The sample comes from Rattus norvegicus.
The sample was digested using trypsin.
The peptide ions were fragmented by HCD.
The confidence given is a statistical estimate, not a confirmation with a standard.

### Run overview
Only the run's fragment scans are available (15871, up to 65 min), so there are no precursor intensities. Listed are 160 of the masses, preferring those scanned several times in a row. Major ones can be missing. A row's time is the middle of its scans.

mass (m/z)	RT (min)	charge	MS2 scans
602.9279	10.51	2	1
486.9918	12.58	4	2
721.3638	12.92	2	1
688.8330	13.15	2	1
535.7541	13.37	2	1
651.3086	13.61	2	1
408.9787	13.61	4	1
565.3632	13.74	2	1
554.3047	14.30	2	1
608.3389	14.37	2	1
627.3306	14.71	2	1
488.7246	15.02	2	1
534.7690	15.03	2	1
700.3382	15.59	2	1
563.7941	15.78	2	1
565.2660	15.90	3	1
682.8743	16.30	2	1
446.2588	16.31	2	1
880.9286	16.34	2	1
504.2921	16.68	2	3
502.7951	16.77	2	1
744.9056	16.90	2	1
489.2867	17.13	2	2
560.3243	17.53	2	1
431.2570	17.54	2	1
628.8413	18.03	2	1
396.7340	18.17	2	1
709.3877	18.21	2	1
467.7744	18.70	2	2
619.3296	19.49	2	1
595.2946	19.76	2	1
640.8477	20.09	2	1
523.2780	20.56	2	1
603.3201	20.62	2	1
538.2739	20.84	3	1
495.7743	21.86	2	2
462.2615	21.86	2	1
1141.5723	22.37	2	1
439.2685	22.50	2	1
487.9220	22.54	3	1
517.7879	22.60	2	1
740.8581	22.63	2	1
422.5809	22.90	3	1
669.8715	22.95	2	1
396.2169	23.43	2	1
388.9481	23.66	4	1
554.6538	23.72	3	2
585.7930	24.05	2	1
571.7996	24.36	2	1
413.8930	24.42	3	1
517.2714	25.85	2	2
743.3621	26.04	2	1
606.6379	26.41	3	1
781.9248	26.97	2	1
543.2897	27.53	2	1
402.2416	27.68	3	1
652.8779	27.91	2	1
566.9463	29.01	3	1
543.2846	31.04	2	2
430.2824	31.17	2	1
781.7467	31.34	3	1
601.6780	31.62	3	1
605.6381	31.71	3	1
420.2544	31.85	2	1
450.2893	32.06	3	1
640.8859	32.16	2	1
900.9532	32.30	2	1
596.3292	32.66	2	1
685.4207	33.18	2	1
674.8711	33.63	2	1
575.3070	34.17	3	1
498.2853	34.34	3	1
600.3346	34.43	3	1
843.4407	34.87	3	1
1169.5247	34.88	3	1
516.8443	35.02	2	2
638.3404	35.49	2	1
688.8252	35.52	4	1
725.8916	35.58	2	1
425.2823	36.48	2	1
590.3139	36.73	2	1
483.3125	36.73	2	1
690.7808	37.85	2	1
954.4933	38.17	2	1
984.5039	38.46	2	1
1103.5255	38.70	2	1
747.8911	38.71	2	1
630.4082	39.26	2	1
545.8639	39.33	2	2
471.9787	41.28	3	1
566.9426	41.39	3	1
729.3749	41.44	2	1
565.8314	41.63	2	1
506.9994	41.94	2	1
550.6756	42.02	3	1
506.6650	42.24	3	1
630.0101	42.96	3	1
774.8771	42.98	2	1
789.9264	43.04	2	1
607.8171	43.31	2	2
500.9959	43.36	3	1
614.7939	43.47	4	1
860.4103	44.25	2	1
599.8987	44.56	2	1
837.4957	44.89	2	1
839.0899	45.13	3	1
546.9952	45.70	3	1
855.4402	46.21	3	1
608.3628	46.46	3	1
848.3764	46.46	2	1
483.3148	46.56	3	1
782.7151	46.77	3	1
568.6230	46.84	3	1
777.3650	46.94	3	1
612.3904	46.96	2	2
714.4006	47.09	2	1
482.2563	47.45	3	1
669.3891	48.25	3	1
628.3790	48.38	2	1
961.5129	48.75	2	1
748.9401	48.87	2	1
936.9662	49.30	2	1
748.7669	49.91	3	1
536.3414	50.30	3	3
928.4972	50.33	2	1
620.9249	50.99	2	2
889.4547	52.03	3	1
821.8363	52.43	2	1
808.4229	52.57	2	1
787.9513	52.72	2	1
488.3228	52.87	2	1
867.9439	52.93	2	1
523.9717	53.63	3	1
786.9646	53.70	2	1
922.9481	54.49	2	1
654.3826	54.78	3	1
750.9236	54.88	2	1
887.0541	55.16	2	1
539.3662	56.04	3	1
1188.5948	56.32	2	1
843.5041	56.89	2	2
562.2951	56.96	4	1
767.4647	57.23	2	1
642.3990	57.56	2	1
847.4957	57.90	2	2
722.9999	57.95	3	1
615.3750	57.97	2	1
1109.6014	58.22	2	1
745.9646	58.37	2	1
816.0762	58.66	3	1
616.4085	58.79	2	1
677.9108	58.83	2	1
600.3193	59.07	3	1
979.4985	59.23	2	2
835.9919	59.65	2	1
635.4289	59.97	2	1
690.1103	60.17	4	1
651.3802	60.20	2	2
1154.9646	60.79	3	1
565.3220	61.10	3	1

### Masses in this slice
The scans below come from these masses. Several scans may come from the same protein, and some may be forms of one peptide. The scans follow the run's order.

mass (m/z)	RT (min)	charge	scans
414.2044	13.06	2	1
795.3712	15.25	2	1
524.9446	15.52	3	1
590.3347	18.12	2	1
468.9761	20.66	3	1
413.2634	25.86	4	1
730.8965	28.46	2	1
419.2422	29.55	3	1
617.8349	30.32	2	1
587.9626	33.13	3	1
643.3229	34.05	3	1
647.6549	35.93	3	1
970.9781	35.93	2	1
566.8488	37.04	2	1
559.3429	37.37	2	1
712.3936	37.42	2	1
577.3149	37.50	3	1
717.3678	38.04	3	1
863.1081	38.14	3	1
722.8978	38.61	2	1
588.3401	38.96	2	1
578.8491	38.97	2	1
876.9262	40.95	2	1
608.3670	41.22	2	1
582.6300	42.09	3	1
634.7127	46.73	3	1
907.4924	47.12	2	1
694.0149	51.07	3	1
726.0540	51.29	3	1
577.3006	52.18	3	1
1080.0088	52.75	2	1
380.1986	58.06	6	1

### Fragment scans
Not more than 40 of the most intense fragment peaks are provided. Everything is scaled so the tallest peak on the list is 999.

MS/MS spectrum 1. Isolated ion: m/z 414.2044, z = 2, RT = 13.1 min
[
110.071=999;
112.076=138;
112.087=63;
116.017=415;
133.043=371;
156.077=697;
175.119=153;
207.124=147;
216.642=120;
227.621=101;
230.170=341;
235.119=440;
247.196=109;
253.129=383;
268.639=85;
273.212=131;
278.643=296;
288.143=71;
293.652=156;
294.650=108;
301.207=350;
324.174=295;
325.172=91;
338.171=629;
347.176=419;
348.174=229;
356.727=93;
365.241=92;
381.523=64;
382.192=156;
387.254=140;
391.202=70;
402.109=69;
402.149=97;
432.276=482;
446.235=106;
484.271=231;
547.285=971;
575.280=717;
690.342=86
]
Candidate peptides: not identified

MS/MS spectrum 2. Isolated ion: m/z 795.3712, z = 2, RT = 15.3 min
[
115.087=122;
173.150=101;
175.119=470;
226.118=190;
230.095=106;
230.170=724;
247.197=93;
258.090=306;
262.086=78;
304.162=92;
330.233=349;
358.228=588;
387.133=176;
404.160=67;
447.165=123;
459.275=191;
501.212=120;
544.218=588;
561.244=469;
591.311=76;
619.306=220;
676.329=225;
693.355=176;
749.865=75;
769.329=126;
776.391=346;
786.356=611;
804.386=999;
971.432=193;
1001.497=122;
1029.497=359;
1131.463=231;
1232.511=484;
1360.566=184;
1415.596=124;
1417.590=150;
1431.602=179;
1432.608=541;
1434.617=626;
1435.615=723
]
Candidate peptides:
1) (tmt)-QTC(cam)GQPQPC(cam)ER	very high
Explained peaks: 175.119 = y1+, 226.118 = QP internal, 230.095 = PC(cam)-CO internal, 230.170 = intact tag, 258.090 = PC(cam) internal, 262.086 = TC(cam) internal, 304.162 = y2+, 330.233 = a1+, 358.228 = b1+, 387.133 = PC(cam)E internal, 447.165 = y3-NH3+, 459.275 = b2+, 544.218 = y4-NH3+, 561.244 = y4+, 591.311 = a3+, 619.306 = b3+, 676.329 = b4+, 769.329 = y6-NH3+, 776.391 = a5+, 786.356 = y6+, 804.386 = b5+, 971.432 = y8+, 1001.497 = a7+, 1029.497 = b7+, 1131.463 = y9+, 1232.511 = y10+

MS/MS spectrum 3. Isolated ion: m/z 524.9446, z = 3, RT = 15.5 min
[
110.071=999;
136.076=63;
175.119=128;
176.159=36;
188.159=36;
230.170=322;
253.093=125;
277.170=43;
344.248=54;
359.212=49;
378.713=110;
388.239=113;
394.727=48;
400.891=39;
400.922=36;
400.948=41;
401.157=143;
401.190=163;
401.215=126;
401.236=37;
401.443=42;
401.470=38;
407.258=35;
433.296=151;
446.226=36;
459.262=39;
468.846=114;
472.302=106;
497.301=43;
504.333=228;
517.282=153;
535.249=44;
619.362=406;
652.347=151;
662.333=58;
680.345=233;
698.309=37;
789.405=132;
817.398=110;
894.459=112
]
Candidate peptides:
1) (tmt)-EASYHHDAGK(tmt)	very high
Explained peaks: 110.071 = Imm-H, 136.076 = Imm-Y, 230.170 = intact tag, 253.093 = HD internal, 359.212 = b1+, 378.713 = y5++, 433.296 = y2+, 504.333 = y3+, 517.282 = b3+, 535.249 = b7++, 619.362 = y4+, 652.347 = a4+, 662.333 = b4-H2O+, 680.345 = b4+, 789.405 = a5+, 817.398 = b5+

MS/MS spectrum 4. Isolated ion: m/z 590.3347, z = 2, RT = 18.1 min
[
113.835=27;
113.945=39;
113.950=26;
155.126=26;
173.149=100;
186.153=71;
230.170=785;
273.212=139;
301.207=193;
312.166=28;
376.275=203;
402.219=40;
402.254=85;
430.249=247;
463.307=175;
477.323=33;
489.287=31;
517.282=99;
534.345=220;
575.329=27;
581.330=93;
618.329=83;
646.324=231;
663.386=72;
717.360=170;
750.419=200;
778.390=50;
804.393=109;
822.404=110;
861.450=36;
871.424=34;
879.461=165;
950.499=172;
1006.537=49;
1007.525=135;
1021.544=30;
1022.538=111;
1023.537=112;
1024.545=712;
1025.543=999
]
Candidate peptides:
1) (tmt)-AESEASK(tmt)	very high
Explained peaks: 230.170 = intact tag, 273.212 = a1+, 301.207 = b1+, 376.275 = y1+, 402.254 = a2+, 430.249 = b2+, 463.307 = y2+, 489.287 = a3+, 517.282 = b3+, 534.345 = y3+, 581.330 = precursor-H2O++, 618.329 = a4+, 646.324 = b4+, 663.386 = y4+, 717.360 = b5+, 750.419 = y5+, 804.393 = b6+, 861.450 = y6-H2O+, 879.461 = y6+

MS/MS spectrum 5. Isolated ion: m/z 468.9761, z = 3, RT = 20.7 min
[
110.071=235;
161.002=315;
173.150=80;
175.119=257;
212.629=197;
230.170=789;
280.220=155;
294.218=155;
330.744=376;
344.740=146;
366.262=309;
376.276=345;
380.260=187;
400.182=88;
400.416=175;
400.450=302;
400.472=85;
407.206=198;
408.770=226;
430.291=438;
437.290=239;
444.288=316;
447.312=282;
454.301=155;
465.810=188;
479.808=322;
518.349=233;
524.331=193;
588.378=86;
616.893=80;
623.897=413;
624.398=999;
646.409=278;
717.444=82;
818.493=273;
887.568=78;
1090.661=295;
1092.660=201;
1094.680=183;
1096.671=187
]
Candidate peptides:
1) (tmt)-K(tmt)TAGAAAK(tmt)	very high
Explained peaks: 230.170 = intact tag, 294.218 = b1++, 344.740 = b2++, 376.276 = y1+, 380.260 = b3++, 408.770 = b4++, 444.288 = b5++, 447.312 = y2+, 479.808 = b6++, 518.349 = y3+, 646.409 = y5+, 717.444 = y6+, 818.493 = y7+, 887.568 = b5+

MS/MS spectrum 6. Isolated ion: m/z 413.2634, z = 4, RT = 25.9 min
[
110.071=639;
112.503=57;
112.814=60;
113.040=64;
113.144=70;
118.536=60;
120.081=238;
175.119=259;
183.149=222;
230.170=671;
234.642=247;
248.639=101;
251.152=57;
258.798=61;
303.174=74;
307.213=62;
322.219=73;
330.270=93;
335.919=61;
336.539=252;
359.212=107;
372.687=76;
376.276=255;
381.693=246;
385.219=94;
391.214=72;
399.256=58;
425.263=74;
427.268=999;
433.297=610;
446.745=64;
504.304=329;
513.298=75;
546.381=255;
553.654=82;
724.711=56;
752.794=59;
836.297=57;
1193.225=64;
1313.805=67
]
Candidate peptides:
1) (tmt)-EHK(tmt)PGPIGK(tmt)	very high
Explained peaks: 110.071 = Imm-H, 230.170 = intact tag, 248.639 = b2++, 322.219 = y4++, 336.539 = b5+++, 359.212 = b1+, 376.276 = y1+, 399.256 = y6++, 427.268 = b3++, 433.297 = y2+, 504.304 = b5++, 546.381 = y3+

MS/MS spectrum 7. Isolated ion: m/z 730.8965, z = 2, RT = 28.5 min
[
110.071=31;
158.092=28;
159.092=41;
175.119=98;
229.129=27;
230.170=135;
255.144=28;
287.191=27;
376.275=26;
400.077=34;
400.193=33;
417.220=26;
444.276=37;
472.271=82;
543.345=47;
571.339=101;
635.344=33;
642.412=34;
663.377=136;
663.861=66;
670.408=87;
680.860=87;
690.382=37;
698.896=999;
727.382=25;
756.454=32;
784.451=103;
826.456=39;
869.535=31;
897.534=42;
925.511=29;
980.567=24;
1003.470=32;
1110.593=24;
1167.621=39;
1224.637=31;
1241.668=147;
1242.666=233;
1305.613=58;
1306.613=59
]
Candidate peptides:
1) (tmt)-GGQVVNLM(ox)NQR	very high
Explained peaks: 158.092 = y1-NH3+, 175.119 = y1+, 230.170 = intact tag, 287.191 = b1+, 400.193 = y3-NH3+, 417.220 = y3+, 444.276 = a3+, 472.271 = b3+, 543.345 = a4+, 571.339 = b4+, 642.412 = a5+, 670.408 = b5+, 698.896 = precursor-CH4SO++, 727.382 = y6-CH4SO+, 756.454 = a6+, 784.451 = b6+, 826.456 = y7-CH4SO+, 869.535 = a7+, 897.534 = b7+, 980.567 = b8-CH4SO+, 1110.593 = y10-CH4SO+

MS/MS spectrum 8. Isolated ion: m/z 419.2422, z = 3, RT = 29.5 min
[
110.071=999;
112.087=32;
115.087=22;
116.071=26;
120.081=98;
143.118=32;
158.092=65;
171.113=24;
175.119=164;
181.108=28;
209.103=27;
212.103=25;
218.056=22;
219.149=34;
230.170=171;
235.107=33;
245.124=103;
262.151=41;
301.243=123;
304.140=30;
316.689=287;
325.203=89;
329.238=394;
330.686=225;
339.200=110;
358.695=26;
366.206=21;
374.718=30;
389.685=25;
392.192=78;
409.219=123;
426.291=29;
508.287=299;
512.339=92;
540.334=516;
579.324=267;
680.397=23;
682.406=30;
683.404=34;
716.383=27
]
Candidate peptides:
1) (tmt)-VPNHAVFSR	very high
Explained peaks: 110.071 = Imm-H, 112.087 = Imm-R-NH3, 120.081 = Imm-F, 143.118 = AV-CO internal, 158.092 = y1-NH3+, 171.113 = AV internal, 175.119 = y1+, 181.108 = HA-CO internal, 209.103 = HA internal, 212.103 = PN internal, 230.170 = intact tag, 235.107 = FS internal, 245.124 = y2-NH3+, 262.151 = y2+, 301.243 = a1+, 329.238 = b1+, 330.686 = b4-NH3++, 339.200 = b4++, 358.695 = y6++, 366.206 = b5-NH3++, 374.718 = b5++, 392.192 = y3-NH3+, 409.219 = y3+, 426.291 = b2+, 508.287 = y4+, 512.339 = a3+, 540.334 = b3+, 579.324 = y5+, 716.383 = y6+

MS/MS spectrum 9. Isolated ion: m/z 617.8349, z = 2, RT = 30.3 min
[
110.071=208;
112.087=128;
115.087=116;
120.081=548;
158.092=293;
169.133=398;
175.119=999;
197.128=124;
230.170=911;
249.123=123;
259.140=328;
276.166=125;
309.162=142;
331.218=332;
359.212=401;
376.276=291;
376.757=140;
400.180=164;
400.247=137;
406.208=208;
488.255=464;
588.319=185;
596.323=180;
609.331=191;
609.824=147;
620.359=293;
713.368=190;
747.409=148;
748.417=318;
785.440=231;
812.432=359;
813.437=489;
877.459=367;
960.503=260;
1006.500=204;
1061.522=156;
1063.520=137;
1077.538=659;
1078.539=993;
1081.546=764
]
Candidate peptides:
1) (tmt)-EEQPVFTR	high
Explained peaks: 112.087 = Imm-R-NH3, 120.081 = Imm-F, 158.092 = y1-NH3+, 175.119 = y1+, 230.170 = intact tag, 259.140 = y2-NH3+, 276.166 = y2+, 331.218 = a1+, 359.212 = b1+, 406.208 = y3-NH3+, 488.255 = b2+, 588.319 = a3+, 713.368 = b4+, 747.409 = y6+, 812.432 = b5+

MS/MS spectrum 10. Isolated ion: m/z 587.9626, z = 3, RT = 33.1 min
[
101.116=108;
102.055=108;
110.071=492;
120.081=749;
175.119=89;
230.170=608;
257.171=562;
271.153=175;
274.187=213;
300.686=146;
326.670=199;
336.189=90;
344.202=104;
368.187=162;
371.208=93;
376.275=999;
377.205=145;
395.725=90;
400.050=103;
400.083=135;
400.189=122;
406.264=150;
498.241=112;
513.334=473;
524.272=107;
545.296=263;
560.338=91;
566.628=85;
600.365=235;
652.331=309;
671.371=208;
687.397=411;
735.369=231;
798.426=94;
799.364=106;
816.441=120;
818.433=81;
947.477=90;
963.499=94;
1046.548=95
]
Candidate peptides:
1) (tmt)-M(ox)FQM(ox)FESSHK(tmt)	very high
Explained peaks: 102.055 = Imm-E, 110.071 = Imm-H, 120.081 = Imm-F, 230.170 = intact tag, 257.171 = y2++, 300.686 = y3++, 344.202 = y4++, 376.275 = y1+, 377.205 = b1+, 513.334 = y2+, 524.272 = b2+, 566.628 = precursor-CH4SO+++, 600.365 = y3+, 652.331 = b3+, 687.397 = y4+, 735.369 = b4-CH4SO+, 798.426 = y5-H2O+, 799.364 = b4+, 816.441 = y5+, 963.499 = y6+, 1046.548 = y7-CH4SO+

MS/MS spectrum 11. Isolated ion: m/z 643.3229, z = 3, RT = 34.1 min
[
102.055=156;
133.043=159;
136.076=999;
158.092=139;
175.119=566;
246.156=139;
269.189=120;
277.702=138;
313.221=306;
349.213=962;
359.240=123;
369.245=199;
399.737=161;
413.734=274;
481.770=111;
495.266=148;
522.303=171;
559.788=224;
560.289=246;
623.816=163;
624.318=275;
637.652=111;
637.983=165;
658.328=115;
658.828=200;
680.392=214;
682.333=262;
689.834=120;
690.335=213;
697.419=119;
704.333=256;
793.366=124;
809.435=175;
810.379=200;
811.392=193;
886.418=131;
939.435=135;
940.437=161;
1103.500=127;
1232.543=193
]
Candidate peptides:
1) (tmt)-RPVDEYEQC(cam)YLAR	very high
Explained peaks: 102.055 = Imm-E, 133.043 = Imm-C(cam), 136.076 = Imm-Y, 158.092 = y1-NH3+, 175.119 = y1+, 246.156 = y2+, 349.213 = b4++, 359.240 = y3+, 413.734 = b5++, 495.266 = b6++, 522.303 = y4+, 559.788 = b7++, 560.289 = b7++ isotope, 623.816 = b8++, 637.652 = precursor-NH3+++, 637.983 = precursor-NH3+++ isotope, 680.392 = b4-NH3+, 682.333 = y5+, 697.419 = b4+, 793.366 = y6-NH3+, 809.435 = b5-NH3+, 939.435 = y7+

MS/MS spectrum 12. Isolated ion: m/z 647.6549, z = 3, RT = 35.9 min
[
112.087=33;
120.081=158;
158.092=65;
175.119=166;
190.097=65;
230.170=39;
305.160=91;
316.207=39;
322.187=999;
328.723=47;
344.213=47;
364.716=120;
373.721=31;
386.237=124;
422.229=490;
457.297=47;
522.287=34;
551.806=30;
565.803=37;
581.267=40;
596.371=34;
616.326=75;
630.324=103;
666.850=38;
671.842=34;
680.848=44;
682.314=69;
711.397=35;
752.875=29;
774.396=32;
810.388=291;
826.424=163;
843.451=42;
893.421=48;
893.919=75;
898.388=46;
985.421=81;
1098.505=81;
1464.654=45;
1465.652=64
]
Candidate peptides:
1) (tmt)-NLRDDISSETSGDFR	very high
Explained peaks: 112.087 = Imm-R-NH3, 120.081 = Imm-F, 158.092 = y1-NH3+, 175.119 = y1+, 230.170 = intact tag, 305.160 = y2-NH3+, 322.187 = y2+, 344.213 = b1+, 364.716 = b4++, 422.229 = b5++, 457.297 = b2+, 522.287 = b7++, 565.803 = b8++, 581.267 = y5+, 596.371 = b3-NH3+, 630.324 = b9++, 671.842 = b10-H2O++, 680.848 = b10++, 682.314 = y6+, 711.397 = b4-NH3+, 752.875 = b12++, 810.388 = b13++, 826.424 = b5-NH3+, 843.451 = b5+, 898.388 = y8+, 985.421 = y9+, 1098.505 = y10+

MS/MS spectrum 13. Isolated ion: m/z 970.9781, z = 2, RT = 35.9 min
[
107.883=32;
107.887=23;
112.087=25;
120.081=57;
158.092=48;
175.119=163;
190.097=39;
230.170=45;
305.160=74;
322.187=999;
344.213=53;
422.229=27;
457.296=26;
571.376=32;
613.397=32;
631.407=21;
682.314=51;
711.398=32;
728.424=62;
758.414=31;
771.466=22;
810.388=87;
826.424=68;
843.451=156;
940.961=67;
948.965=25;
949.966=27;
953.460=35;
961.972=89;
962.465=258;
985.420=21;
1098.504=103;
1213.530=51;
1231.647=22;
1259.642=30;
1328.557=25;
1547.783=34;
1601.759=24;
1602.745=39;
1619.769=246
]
Same neutral mass as scan 12, at another charge and at about the same time. The peaks in common include scan 12's b2+, b5+, b13++, y1+, y2+, y6+, y9+ and y10+.
Candidate peptides:
1) (tmt)-NLRDDISSETSGDFR	very high
Explained peaks: 112.087 = Imm-R-NH3, 120.081 = Imm-F, 158.092 = y1-NH3+, 175.119 = y1+, 230.170 = intact tag, 305.160 = y2-NH3+, 322.187 = y2+, 344.213 = b1+, 457.296 = b2+, 613.397 = b3+, 682.314 = y6+, 711.398 = b4-NH3+, 728.424 = b4+, 810.388 = b13++, 826.424 = b5-NH3+, 843.451 = b5+, 961.972 = precursor-H2O++, 962.465 = precursor-NH3++, 985.420 = y9+, 1098.504 = y10+, 1213.530 = y11+, 1231.647 = a9+, 1259.642 = b9+, 1328.557 = y12+, 1601.759 = b13-H2O+, 1602.745 = b13-NH3+, 1619.769 = b13+

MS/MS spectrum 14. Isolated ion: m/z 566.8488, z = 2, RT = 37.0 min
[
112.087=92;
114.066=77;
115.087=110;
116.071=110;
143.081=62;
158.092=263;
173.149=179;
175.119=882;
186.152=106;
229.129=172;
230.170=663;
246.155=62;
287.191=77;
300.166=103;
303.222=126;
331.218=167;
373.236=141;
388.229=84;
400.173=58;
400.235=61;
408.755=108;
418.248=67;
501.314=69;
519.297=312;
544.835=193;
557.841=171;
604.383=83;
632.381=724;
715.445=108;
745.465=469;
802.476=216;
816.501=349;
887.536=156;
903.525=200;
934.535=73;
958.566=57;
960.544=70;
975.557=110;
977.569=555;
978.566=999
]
Candidate peptides:
1) (tmt)-TSTILAAAR	very high
Explained peaks: 112.087 = Imm-R-NH3, 115.087 = AA-CO internal, 143.081 = AA internal, 158.092 = y1-NH3+, 175.119 = y1+, 229.129 = y2-NH3+, 230.170 = intact tag, 246.155 = y2+, 300.166 = y3-NH3+, 303.222 = a1+, 331.218 = b1+, 388.229 = y4+, 400.235 = b2-H2O+, 418.248 = b2+, 501.314 = y5+, 519.297 = b3+, 557.841 = precursor-H2O++, 604.383 = a4+, 632.381 = b4+, 715.445 = y7+, 745.465 = b5+, 802.476 = y8+, 816.501 = b6+, 887.536 = b7+

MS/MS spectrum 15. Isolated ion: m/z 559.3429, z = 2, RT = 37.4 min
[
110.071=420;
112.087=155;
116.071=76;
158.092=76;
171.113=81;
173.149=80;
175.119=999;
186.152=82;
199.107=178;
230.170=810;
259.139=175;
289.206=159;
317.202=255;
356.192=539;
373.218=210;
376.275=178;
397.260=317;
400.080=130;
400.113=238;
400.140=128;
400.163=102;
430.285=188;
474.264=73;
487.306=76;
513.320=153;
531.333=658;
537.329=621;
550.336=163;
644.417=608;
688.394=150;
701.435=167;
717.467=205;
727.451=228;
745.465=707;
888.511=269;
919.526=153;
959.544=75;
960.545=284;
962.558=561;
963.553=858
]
Candidate peptides:
1) (tmt)-SLTLTPTR	very high
Explained peaks: 112.087 = Imm-R-NH3, 158.092 = y1-NH3+, 171.113 = TP-CO internal, 175.119 = y1+, 199.107 = TP internal, 230.170 = intact tag, 259.139 = y2-NH3+, 289.206 = a1+, 317.202 = b1+, 356.192 = y3-NH3+, 373.218 = y3+, 430.285 = b2+, 474.264 = y4+, 513.320 = b3-H2O+, 531.333 = b3+, 550.336 = precursor-H2O++, 644.417 = b4+, 688.394 = y6+, 717.467 = a5+, 727.451 = b5-H2O+, 745.465 = b5+

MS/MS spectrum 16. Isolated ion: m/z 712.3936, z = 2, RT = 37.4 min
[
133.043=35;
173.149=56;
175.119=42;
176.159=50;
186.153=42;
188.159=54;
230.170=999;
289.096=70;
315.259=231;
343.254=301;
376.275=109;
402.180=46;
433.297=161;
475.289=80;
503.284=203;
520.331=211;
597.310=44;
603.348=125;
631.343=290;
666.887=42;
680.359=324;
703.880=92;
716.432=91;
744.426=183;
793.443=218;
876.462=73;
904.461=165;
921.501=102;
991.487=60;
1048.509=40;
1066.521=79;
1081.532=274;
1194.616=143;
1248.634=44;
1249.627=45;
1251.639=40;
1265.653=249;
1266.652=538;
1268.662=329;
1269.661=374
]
Candidate peptides:
1) (tmt)-LC(cam)QLC(cam)SGK(tmt)	very high
Explained peaks: 133.043 = Imm-C(cam), 230.170 = intact tag, 289.096 = C(cam)Q internal, 315.259 = a1+, 343.254 = b1+, 376.275 = y1+, 402.180 = C(cam)QL internal, 433.297 = y2+, 475.289 = a2+, 503.284 = b2+, 520.331 = y3+, 603.348 = a3+, 631.343 = b3+, 680.359 = y4+, 703.880 = precursor-NH3++, 716.432 = a4+, 744.426 = b4+, 793.443 = y5+, 876.462 = a5+, 904.461 = b5+, 921.501 = y6+, 991.487 = b6+, 1048.509 = b7+, 1081.532 = y7+

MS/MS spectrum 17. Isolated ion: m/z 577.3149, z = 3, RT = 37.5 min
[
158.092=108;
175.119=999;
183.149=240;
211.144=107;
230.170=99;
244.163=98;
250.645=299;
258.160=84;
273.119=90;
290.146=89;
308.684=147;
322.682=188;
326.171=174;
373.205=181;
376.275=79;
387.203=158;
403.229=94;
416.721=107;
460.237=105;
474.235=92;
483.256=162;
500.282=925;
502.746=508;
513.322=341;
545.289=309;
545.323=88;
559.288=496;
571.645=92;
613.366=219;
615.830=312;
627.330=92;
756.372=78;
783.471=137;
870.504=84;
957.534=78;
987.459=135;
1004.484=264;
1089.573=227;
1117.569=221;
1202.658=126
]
Candidate peptides:
1) (tmt)-REEESSGLLPIDR	very high
Explained peaks: 158.092 = y1-NH3+, 175.119 = y1+, 183.149 = LP-CO internal, 211.144 = LP internal, 230.170 = intact tag, 250.645 = y4++, 258.160 = b2++, 273.119 = y2-NH3+, 290.146 = y2+, 322.682 = b3++, 326.171 = PID internal, 387.203 = b4++, 403.229 = y3+, 474.235 = b6++, 483.256 = y4-NH3+, 500.282 = y4+, 502.746 = b7++, 559.288 = b8++, 613.366 = y5+, 615.830 = b9++, 627.330 = b3-NH3+, 756.372 = b4-NH3+, 783.471 = y7+, 870.504 = y8+, 957.534 = y9+, 987.459 = b7-NH3+, 1004.484 = b7+, 1089.573 = a8+, 1117.569 = b8+

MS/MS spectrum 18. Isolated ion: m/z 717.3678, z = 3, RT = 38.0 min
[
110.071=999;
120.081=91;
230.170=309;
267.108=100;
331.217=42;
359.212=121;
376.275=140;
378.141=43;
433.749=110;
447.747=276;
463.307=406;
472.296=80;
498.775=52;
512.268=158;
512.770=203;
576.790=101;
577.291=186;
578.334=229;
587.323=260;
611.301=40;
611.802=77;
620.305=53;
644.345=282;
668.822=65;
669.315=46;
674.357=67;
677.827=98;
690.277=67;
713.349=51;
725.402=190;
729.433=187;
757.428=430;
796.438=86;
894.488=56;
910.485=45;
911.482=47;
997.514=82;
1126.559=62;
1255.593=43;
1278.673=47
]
Candidate peptides:
1) (tmt)-EIN(deam)GIHEESNAFDSK(tmt) selected as M+1	high
Explained peaks: 110.071 = Imm-H, 120.081 = Imm-F, 230.170 = intact tag, 267.108 = HE internal, 331.217 = a1+, 359.212 = b1+, 376.275 = y1+, 447.747 = b6++, 463.307 = y2+, 472.296 = b2+, 512.268 = b7++, 512.770 = b7++ isotope, 576.790 = b8++, 577.291 = b8++ isotope, 578.334 = y3+, 587.323 = b3+, 611.301 = b9-H2O++, 611.802 = b9-H2O++ isotope, 620.305 = b9++, 644.345 = b4+, 725.402 = y4+, 729.433 = a5+, 757.428 = b5+, 796.438 = y5+, 894.488 = b6+, 910.485 = y6+, 911.482 = y6+ isotope, 997.514 = y7+, 1126.559 = y8+, 1255.593 = y9+

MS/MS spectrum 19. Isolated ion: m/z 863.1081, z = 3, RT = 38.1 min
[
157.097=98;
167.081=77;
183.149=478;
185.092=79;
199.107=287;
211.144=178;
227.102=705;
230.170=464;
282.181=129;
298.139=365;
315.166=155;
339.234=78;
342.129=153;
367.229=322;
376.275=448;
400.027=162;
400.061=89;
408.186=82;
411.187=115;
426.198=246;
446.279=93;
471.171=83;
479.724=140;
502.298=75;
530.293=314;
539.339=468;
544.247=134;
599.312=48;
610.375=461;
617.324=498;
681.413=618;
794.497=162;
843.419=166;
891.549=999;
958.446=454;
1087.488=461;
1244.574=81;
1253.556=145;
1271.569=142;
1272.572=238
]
Candidate peptides:
1) (tmt)-HYSPEDEPSPEAQPIAAYK(tmt)	very high
Explained peaks: 157.097 = SP-CO internal, 167.081 = SP-H2O internal, 183.149 = PI-CO internal, 185.092 = SP internal, 199.107 = PE-CO internal, 211.144 = PI internal, 227.102 = PE internal, 230.170 = intact tag, 282.181 = PIA internal, 298.139 = PEA internal, 339.234 = a1+, 342.129 = PED internal, 367.229 = b1+, 376.275 = y1+, 411.187 = EPSP internal, 426.198 = PEAQ internal, 446.279 = y6++, 471.171 = PEDE internal, 479.724 = b6++, 502.298 = a2+, 530.293 = b2+, 539.339 = y2+, 544.247 = b7++, 599.312 = b3-H2O+, 610.375 = y3+, 617.324 = b3+, 681.413 = y4+, 794.497 = y5+, 843.419 = b5+, 891.549 = y6+, 958.446 = b6+, 1087.488 = b7+, 1253.556 = b9-H2O+, 1271.569 = b9+

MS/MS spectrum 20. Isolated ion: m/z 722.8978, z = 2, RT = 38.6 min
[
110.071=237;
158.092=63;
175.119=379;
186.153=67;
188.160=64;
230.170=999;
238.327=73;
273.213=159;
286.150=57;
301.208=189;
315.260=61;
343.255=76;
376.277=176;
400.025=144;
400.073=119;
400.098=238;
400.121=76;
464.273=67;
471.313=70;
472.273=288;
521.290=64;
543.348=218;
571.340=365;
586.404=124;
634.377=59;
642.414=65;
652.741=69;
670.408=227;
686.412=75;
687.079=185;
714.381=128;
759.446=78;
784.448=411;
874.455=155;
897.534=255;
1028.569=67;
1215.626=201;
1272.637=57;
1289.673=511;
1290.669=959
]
Compared with scan 7, the neutral mass is about 16.00 Da lighter. The peaks in common include that scan's b3+, b4+, b5+, b6+, b7+ and y1+.
Candidate peptides:
1) (tmt)-GGQVVNLMNQR	very high
Explained peaks: 158.092 = y1-NH3+, 175.119 = y1+, 230.170 = intact tag, 286.150 = y2-NH3+, 472.273 = b3+, 543.348 = a4+, 571.340 = b4+, 642.414 = a5+, 670.408 = b5+, 714.381 = precursor-NH3++, 784.448 = b6+, 874.455 = y7+, 897.534 = b7+, 1028.569 = b8+

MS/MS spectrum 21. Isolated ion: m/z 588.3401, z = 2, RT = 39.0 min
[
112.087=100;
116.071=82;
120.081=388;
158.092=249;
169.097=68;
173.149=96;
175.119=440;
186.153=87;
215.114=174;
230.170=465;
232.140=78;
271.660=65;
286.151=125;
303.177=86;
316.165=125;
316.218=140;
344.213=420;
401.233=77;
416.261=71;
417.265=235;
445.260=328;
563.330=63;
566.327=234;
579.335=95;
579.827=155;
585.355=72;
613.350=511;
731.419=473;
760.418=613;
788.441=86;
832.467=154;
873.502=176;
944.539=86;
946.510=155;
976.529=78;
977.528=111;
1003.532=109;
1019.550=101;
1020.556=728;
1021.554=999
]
Candidate peptides:
1) (tmt)-NTPAFLAGR	very high
Explained peaks: 112.087 = Imm-R-NH3, 120.081 = Imm-F, 158.092 = y1-NH3+, 169.097 = PA internal, 175.119 = y1+, 215.114 = y2-NH3+, 230.170 = intact tag, 232.140 = y2+, 286.151 = y3-NH3+, 303.177 = y3+, 316.165 = PAF internal, 316.218 = a1+, 344.213 = b1+, 416.261 = y4+, 417.265 = a2+, 445.260 = b2+, 563.330 = y5+, 579.335 = precursor-H2O++, 579.827 = precursor-NH3++, 585.355 = a4+, 613.350 = b4+, 731.419 = y7+, 760.418 = b5+, 832.467 = y8+, 873.502 = b6+, 944.539 = b7+

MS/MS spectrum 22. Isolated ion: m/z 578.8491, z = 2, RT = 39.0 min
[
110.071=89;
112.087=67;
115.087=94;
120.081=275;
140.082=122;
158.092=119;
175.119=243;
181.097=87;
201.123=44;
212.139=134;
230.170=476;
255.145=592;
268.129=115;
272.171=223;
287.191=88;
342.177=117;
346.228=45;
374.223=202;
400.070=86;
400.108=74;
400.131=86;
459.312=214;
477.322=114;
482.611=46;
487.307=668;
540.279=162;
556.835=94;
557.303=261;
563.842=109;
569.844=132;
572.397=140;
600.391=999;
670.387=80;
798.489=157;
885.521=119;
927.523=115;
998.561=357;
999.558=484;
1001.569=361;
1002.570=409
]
Candidate peptides:
1) (tmt)-GSLLPTSPR	very high
Explained peaks: 112.087 = Imm-R-NH3, 158.092 = y1-NH3+, 175.119 = y1+, 201.123 = SL internal, 230.170 = intact tag, 255.145 = y2-NH3+, 272.171 = y2+, 287.191 = b1+, 342.177 = y3-NH3+, 346.228 = a2+, 374.223 = b2+, 459.312 = a3+, 487.307 = b3+, 540.279 = y5-NH3+, 557.303 = y5+, 569.844 = precursor-H2O++, 572.397 = a4+, 600.391 = b4+, 670.387 = y6+, 798.489 = b6+, 885.521 = b7+

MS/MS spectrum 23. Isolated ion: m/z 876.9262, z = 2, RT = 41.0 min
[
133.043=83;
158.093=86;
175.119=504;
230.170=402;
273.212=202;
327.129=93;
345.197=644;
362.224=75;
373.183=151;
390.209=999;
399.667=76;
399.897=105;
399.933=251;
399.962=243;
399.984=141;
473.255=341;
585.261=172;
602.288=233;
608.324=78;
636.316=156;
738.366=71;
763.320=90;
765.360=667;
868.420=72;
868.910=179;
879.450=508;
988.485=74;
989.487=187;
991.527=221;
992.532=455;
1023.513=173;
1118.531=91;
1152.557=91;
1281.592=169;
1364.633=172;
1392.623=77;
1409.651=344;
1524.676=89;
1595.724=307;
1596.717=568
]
Candidate peptides:
1) (tmt)-DQYELLC(cam)PDNTR	very high
Explained peaks: 133.043 = Imm-C(cam), 158.093 = y1-NH3+, 175.119 = y1+, 230.170 = intact tag, 327.129 = PDN internal, 345.197 = b1+, 373.183 = y3-NH3+, 390.209 = y3+, 473.255 = b2+, 585.261 = y5-NH3+, 602.288 = y5+, 608.324 = a3+, 636.316 = b3+, 765.360 = b4+, 988.485 = y8+, 991.527 = b6+

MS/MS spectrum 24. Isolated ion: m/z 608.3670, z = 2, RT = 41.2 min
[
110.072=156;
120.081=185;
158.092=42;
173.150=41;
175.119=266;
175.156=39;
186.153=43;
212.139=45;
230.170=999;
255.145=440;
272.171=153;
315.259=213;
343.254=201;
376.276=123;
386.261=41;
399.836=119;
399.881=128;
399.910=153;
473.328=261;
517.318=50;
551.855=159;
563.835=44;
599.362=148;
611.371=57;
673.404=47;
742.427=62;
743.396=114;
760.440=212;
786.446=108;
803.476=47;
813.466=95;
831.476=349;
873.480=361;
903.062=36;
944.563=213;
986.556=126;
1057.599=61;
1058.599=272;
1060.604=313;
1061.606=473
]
Candidate peptides:
1) (tmt)-ISSVGSALPR	very high
Explained peaks: 158.092 = y1-NH3+, 175.119 = y1+, 230.170 = intact tag, 255.145 = y2-NH3+, 272.171 = y2+, 315.259 = a1+, 343.254 = b1+, 517.318 = b3+, 599.362 = precursor-H2O++, 673.404 = b5+, 742.427 = b6-H2O+, 760.440 = b6+, 786.446 = y8+, 803.476 = a7+, 813.466 = b7-H2O+, 831.476 = b7+, 873.480 = y9+, 944.563 = b8+

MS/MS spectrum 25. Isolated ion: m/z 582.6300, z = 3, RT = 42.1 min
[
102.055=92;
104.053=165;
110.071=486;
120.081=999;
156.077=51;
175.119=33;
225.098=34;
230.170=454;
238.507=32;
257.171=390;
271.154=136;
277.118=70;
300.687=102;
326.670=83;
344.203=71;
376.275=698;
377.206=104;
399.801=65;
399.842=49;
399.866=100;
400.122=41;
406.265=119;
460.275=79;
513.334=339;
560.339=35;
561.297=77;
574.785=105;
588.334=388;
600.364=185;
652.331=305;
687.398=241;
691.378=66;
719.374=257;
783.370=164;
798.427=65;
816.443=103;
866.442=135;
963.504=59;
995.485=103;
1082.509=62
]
Against scan 10, this peptide measures about 16.00 Da lighter. Recurring here: that scan's y2+, y2++, y3+, y3++, y4+, y4++, y5+ and y6+. Moved by the same mass: scan 10's b4+ to 783.370.
Candidate peptides:
1) (tmt)-M(ox)FQMFESSHK(tmt)	very high
Explained peaks: 102.055 = Imm-E, 104.053 = Imm-M, 110.071 = Imm-H, 120.081 = Imm-F, 225.098 = SH internal, 230.170 = intact tag, 257.171 = y2++, 277.118 = FE internal, 300.687 = y3++, 344.203 = y4++, 376.275 = y1+, 377.206 = b1+, 460.275 = b2-CH4SO+, 513.334 = y2+, 561.297 = precursor-CH4SO+++, 588.334 = b3-CH4SO+, 600.364 = y3+, 652.331 = b3+, 687.398 = y4+, 719.374 = b4-CH4SO+, 783.370 = b4+, 798.427 = y5-H2O+, 816.443 = y5+, 866.442 = b5-CH4SO+, 963.504 = y6+, 995.485 = b6-CH4SO+

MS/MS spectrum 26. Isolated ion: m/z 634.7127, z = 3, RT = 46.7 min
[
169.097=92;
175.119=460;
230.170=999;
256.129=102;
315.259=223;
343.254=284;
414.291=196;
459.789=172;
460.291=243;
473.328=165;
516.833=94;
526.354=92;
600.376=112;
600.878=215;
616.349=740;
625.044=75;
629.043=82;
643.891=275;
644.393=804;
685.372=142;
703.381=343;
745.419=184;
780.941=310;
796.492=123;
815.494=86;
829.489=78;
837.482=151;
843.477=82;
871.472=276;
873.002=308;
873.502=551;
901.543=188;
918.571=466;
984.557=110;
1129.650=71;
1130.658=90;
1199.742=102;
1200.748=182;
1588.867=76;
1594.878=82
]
Candidate peptides:
1) (tmt)-LASDSPALPK(tmt)AFAR	very high
Explained peaks: 169.097 = PA internal, 175.119 = y1+, 230.170 = intact tag, 256.129 = SPA internal, 315.259 = a1+, 343.254 = b1+, 414.291 = b2+, 459.789 = y6++, 473.328 = a3+, 526.354 = PK(tmt)A internal, 600.376 = y9++, 616.349 = b4+, 643.891 = y10++, 685.372 = b5-H2O+, 703.381 = b5+, 843.477 = a7+, 871.472 = b7+, 901.543 = y6-NH3+, 918.571 = y6+, 984.557 = b8+, 1199.742 = y9+

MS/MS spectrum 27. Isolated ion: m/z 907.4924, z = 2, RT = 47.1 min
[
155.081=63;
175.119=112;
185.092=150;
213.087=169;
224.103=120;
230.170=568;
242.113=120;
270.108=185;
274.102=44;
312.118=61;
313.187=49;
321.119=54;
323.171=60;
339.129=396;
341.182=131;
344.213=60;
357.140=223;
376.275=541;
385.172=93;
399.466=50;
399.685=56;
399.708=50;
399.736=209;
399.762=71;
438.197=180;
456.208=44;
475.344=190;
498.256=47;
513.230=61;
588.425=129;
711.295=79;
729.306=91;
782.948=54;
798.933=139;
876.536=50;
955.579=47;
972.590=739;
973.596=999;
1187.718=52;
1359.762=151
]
Candidate peptides:
1) DPGSVGDTIPSAELVK(tmt)	very high
Explained peaks: 155.081 = PG internal, 185.092 = a2+, 213.087 = b2+, 230.170 = intact tag, 242.113 = a3+, 270.108 = b3+, 274.102 = GDT internal, 339.129 = b4-H2O+, 341.182 = PGSV internal, 357.140 = b4+, 376.275 = y1+, 385.172 = PSAE internal, 438.197 = b5-H2O+, 456.208 = b5+, 475.344 = y2+, 498.256 = PSAEL internal, 513.230 = b6+, 588.425 = y3+, 711.295 = b8-H2O+, 729.306 = b8+, 972.590 = y7+

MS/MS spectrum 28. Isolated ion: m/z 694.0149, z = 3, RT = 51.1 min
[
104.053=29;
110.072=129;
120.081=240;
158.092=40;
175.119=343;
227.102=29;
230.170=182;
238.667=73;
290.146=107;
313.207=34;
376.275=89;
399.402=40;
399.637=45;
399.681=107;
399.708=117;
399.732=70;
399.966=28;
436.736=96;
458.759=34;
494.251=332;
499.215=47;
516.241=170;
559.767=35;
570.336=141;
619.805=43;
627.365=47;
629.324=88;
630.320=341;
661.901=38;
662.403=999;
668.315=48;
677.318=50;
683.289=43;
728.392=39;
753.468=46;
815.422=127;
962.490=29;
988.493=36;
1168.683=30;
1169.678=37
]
Candidate peptides:
1) (tmt)-RLEEDDMFSVLPEDR	very high
Explained peaks: 104.053 = Imm-M, 120.081 = Imm-F, 158.092 = y1-NH3+, 175.119 = y1+, 227.102 = PE internal, 230.170 = intact tag, 290.146 = y2+, 436.736 = b5++, 494.251 = b6++, 499.215 = y4-NH3+, 516.241 = y4+, 559.767 = b7++, 629.324 = y5+, 668.315 = b9-NH3++, 728.392 = y6+, 815.422 = y7+, 962.490 = y8+

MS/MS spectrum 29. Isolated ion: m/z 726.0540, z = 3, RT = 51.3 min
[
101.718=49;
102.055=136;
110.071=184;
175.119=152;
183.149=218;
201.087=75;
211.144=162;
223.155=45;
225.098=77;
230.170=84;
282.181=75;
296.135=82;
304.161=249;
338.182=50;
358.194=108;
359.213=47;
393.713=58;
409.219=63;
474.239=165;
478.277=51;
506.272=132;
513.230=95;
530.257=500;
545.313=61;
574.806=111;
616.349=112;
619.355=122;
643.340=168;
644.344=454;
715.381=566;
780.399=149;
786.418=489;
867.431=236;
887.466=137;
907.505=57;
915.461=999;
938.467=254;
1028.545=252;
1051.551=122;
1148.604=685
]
Candidate peptides:
1) (tmt)-EDGIAAEIPLASHIPEER	very high
Explained peaks: 102.055 = Imm-E, 110.071 = Imm-H, 175.119 = y1+, 183.149 = IP-CO internal, 201.087 = AE internal, 211.144 = IP internal, 225.098 = SH internal, 230.170 = intact tag, 282.181 = PLA internal, 296.135 = ASH internal, 304.161 = y2+, 338.182 = SHI internal, 359.213 = b1+, 409.219 = LASH internal, 474.239 = b2+, 506.272 = PLASH internal, 513.230 = y4-NH3+, 530.257 = y4+, 574.806 = y10++, 616.349 = a4+, 619.355 = PLASHI internal, 643.340 = y5+, 644.344 = b4+, 715.381 = b5+, 780.399 = y6+, 786.418 = b6+, 867.431 = y7+, 887.466 = a7+, 915.461 = b7+, 938.467 = y8+, 1028.545 = b8+, 1051.551 = y9+, 1148.604 = y10+

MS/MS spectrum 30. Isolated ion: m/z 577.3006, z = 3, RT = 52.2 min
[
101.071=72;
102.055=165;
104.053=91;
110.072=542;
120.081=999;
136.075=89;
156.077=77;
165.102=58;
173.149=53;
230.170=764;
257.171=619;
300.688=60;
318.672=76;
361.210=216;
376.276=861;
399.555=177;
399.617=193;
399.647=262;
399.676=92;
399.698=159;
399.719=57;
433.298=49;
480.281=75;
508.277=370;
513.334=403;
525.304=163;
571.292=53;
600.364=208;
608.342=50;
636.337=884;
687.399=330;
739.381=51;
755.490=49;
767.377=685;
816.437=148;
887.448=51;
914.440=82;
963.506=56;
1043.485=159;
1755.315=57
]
Against scan 25, the neutral mass is about 15.99 Da lighter. Shared peaks include scan 25's y1+, y2+, y2++, y3+, y3++, y4+, y5+ and y6+. Moved by the same mass: scan 25's b1+ to 361.210, b3+ to 636.337, b4+ to 767.377.
Candidate peptides:
1) (tmt)-MFQMFESSHK(tmt)	very high
Explained peaks: 101.071 = Imm-Q, 102.055 = Imm-E, 104.053 = Imm-M, 110.072 = Imm-H, 120.081 = Imm-F, 230.170 = intact tag, 257.171 = y2++, 300.688 = y3++, 361.210 = b1+, 376.276 = y1+, 399.719 = y5-H2O++, 480.281 = a2+, 508.277 = b2+, 513.334 = y2+, 571.292 = precursor-H2O+++, 600.364 = y3+, 608.342 = a3+, 636.337 = b3+, 687.399 = y4+, 739.381 = a4+, 767.377 = b4+, 816.437 = y5+, 914.440 = b5+, 963.506 = y6+, 1043.485 = b6+

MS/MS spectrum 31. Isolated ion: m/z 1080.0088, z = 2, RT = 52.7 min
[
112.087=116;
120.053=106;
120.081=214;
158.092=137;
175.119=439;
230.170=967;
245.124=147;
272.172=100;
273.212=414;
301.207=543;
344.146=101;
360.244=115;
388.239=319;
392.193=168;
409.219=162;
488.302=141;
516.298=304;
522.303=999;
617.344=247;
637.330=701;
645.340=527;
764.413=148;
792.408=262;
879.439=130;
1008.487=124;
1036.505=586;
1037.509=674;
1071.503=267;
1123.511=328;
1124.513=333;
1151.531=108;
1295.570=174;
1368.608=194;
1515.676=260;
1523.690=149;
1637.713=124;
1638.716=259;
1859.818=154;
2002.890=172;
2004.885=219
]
Candidate peptides:
1) (tmt)-ASQEFSEDGNLDDIFSR	very high
Explained peaks: 112.087 = Imm-R-NH3, 120.081 = Imm-F, 158.092 = y1-NH3+, 175.119 = y1+, 230.170 = intact tag, 245.124 = y2-NH3+, 273.212 = a1+, 301.207 = b1+, 344.146 = LDD internal, 360.244 = a2+, 388.239 = b2+, 392.193 = y3-NH3+, 409.219 = y3+, 488.302 = a3+, 516.298 = b3+, 522.303 = y4+, 617.344 = a4+, 637.330 = y5+, 645.340 = b4+, 764.413 = a5+, 792.408 = b5+, 879.439 = b6+, 1008.487 = b7+, 1036.505 = y9+, 1037.509 = y9+ isotope, 1071.503 = precursor-NH3++, 1123.511 = b8+, 1124.513 = b8+ isotope, 1151.531 = y10+, 1637.713 = b13+

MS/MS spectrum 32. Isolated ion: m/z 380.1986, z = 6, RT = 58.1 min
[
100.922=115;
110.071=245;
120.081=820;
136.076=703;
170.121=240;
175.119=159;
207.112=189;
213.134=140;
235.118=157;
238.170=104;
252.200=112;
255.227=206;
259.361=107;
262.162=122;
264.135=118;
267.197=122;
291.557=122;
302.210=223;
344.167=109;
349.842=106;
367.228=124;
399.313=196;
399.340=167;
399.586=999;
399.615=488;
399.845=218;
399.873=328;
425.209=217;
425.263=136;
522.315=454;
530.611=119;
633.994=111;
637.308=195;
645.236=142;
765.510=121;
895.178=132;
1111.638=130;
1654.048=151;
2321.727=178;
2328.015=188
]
Candidate peptides: no reliable match

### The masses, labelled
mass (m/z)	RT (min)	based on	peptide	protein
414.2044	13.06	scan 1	unknown	-
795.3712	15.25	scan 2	(tmt)-QTC(cam)GQPQPC(cam)ER	Zc3hav1
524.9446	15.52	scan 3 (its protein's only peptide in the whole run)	(tmt)-EASYHHDAGK(tmt)	Ppp3cc (rests on one peptide)
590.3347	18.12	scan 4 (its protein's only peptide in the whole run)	(tmt)-AESEASK(tmt)	Unc45a (rests on one peptide)
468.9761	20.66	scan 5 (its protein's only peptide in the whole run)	(tmt)-K(tmt)TAGAAAK(tmt)	H1-1 (rests on one peptide)
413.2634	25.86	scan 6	(tmt)-EHK(tmt)PGPIGK(tmt)	Prrc2c
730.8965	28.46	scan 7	(tmt)-GGQVVNLM(ox)NQR	Aak1
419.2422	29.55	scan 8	(tmt)-VPNHAVFSR	Inhca
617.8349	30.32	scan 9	(tmt)-EEQPVFTR	Prrc2c
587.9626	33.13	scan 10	(tmt)-M(ox)FQM(ox)FESSHK(tmt)	Inhca
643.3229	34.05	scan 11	(tmt)-RPVDEYEQC(cam)YLAR	Inhca
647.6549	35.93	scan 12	(tmt)-NLRDDISSETSGDFR	Anxa3
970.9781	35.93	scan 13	(tmt)-NLRDDISSETSGDFR	Anxa3
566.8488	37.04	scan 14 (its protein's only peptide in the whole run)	(tmt)-TSTILAAAR	Rfc4 (rests on one peptide)
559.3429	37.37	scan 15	(tmt)-SLTLTPTR	Ccdc88a
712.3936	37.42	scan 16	(tmt)-LC(cam)QLC(cam)SGK(tmt)	Inhca
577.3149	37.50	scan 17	(tmt)-REEESSGLLPIDR	Lmo7
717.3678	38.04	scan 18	(tmt)-EIN(deam)GIHEESNAFDSK(tmt) selected as M+1	Lmo7
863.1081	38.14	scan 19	(tmt)-HYSPEDEPSPEAQPIAAYK(tmt)	Aak1
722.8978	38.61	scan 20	(tmt)-GGQVVNLMNQR	Aak1
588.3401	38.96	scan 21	(tmt)-NTPAFLAGR	Anxa3
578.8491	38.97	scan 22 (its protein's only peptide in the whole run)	(tmt)-GSLLPTSPR	Brd8 (rests on one peptide)
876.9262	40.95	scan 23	(tmt)-DQYELLC(cam)PDNTR	Inhca
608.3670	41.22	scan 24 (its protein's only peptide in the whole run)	(tmt)-ISSVGSALPR	Pip4p2 (rests on one peptide)
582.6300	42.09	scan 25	(tmt)-M(ox)FQMFESSHK(tmt)	Inhca
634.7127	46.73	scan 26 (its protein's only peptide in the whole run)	(tmt)-LASDSPALPK(tmt)AFAR	Psmd9 (rests on one peptide)
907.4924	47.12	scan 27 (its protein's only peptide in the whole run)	DPGSVGDTIPSAELVK(tmt)	Psme4 (rests on one peptide)
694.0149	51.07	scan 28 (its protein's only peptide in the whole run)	(tmt)-RLEEDDMFSVLPEDR	Abcc4 (rests on one peptide)
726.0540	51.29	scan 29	(tmt)-EDGIAAEIPLASHIPEER	Lmo7
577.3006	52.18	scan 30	(tmt)-MFQMFESSHK(tmt)	Inhca
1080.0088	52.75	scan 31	(tmt)-ASQEFSEDGNLDDIFSR	Zc3hav1
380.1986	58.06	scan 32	unknown	-

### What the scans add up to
- Scans 2 and 31: 2 peptides of Zinc finger CCCH-type antiviral protein 1 (Zc3hav1, Q8K3Y6). These scans cover residues 160-170 and 324-340 of its 776 residues.
- Scans 6 and 9: 2 peptides of Proline-rich coiled-coil 2C (Prrc2c, A0ABK0LXS5). These scans cover residues 606-613 and 2075-2083 of its 2864 residues.
- Scans 7, 19 and 20: 2 peptides of AP2-associated protein kinase 1 (Aak1, A0A8I6A6D5). These scans cover residues 131-141 and 1241-1259 of its 1305 residues.
- Scans 8, 10, 11, 16, 23, 25 and 30: 5 peptides of Inhibitor of carbonic anhydrase (Inhca, A0ABK0LXQ3). These scans cover residues 292-299, 348-372, 712-720 and 747-756 of its 808 residues.
- Scans 12, 13 and 21: 2 peptides of Annexin A3 (Anxa3, P14669). These scans cover residues 140-154 and 250-258 of its 324 residues.
- Scans 17, 18 and 29: 3 peptides of LIM domain 7 (Lmo7, A0ABK0LP56). These scans cover residues 800-817, 1196-1210 and 1459-1471 of its 1729 residues.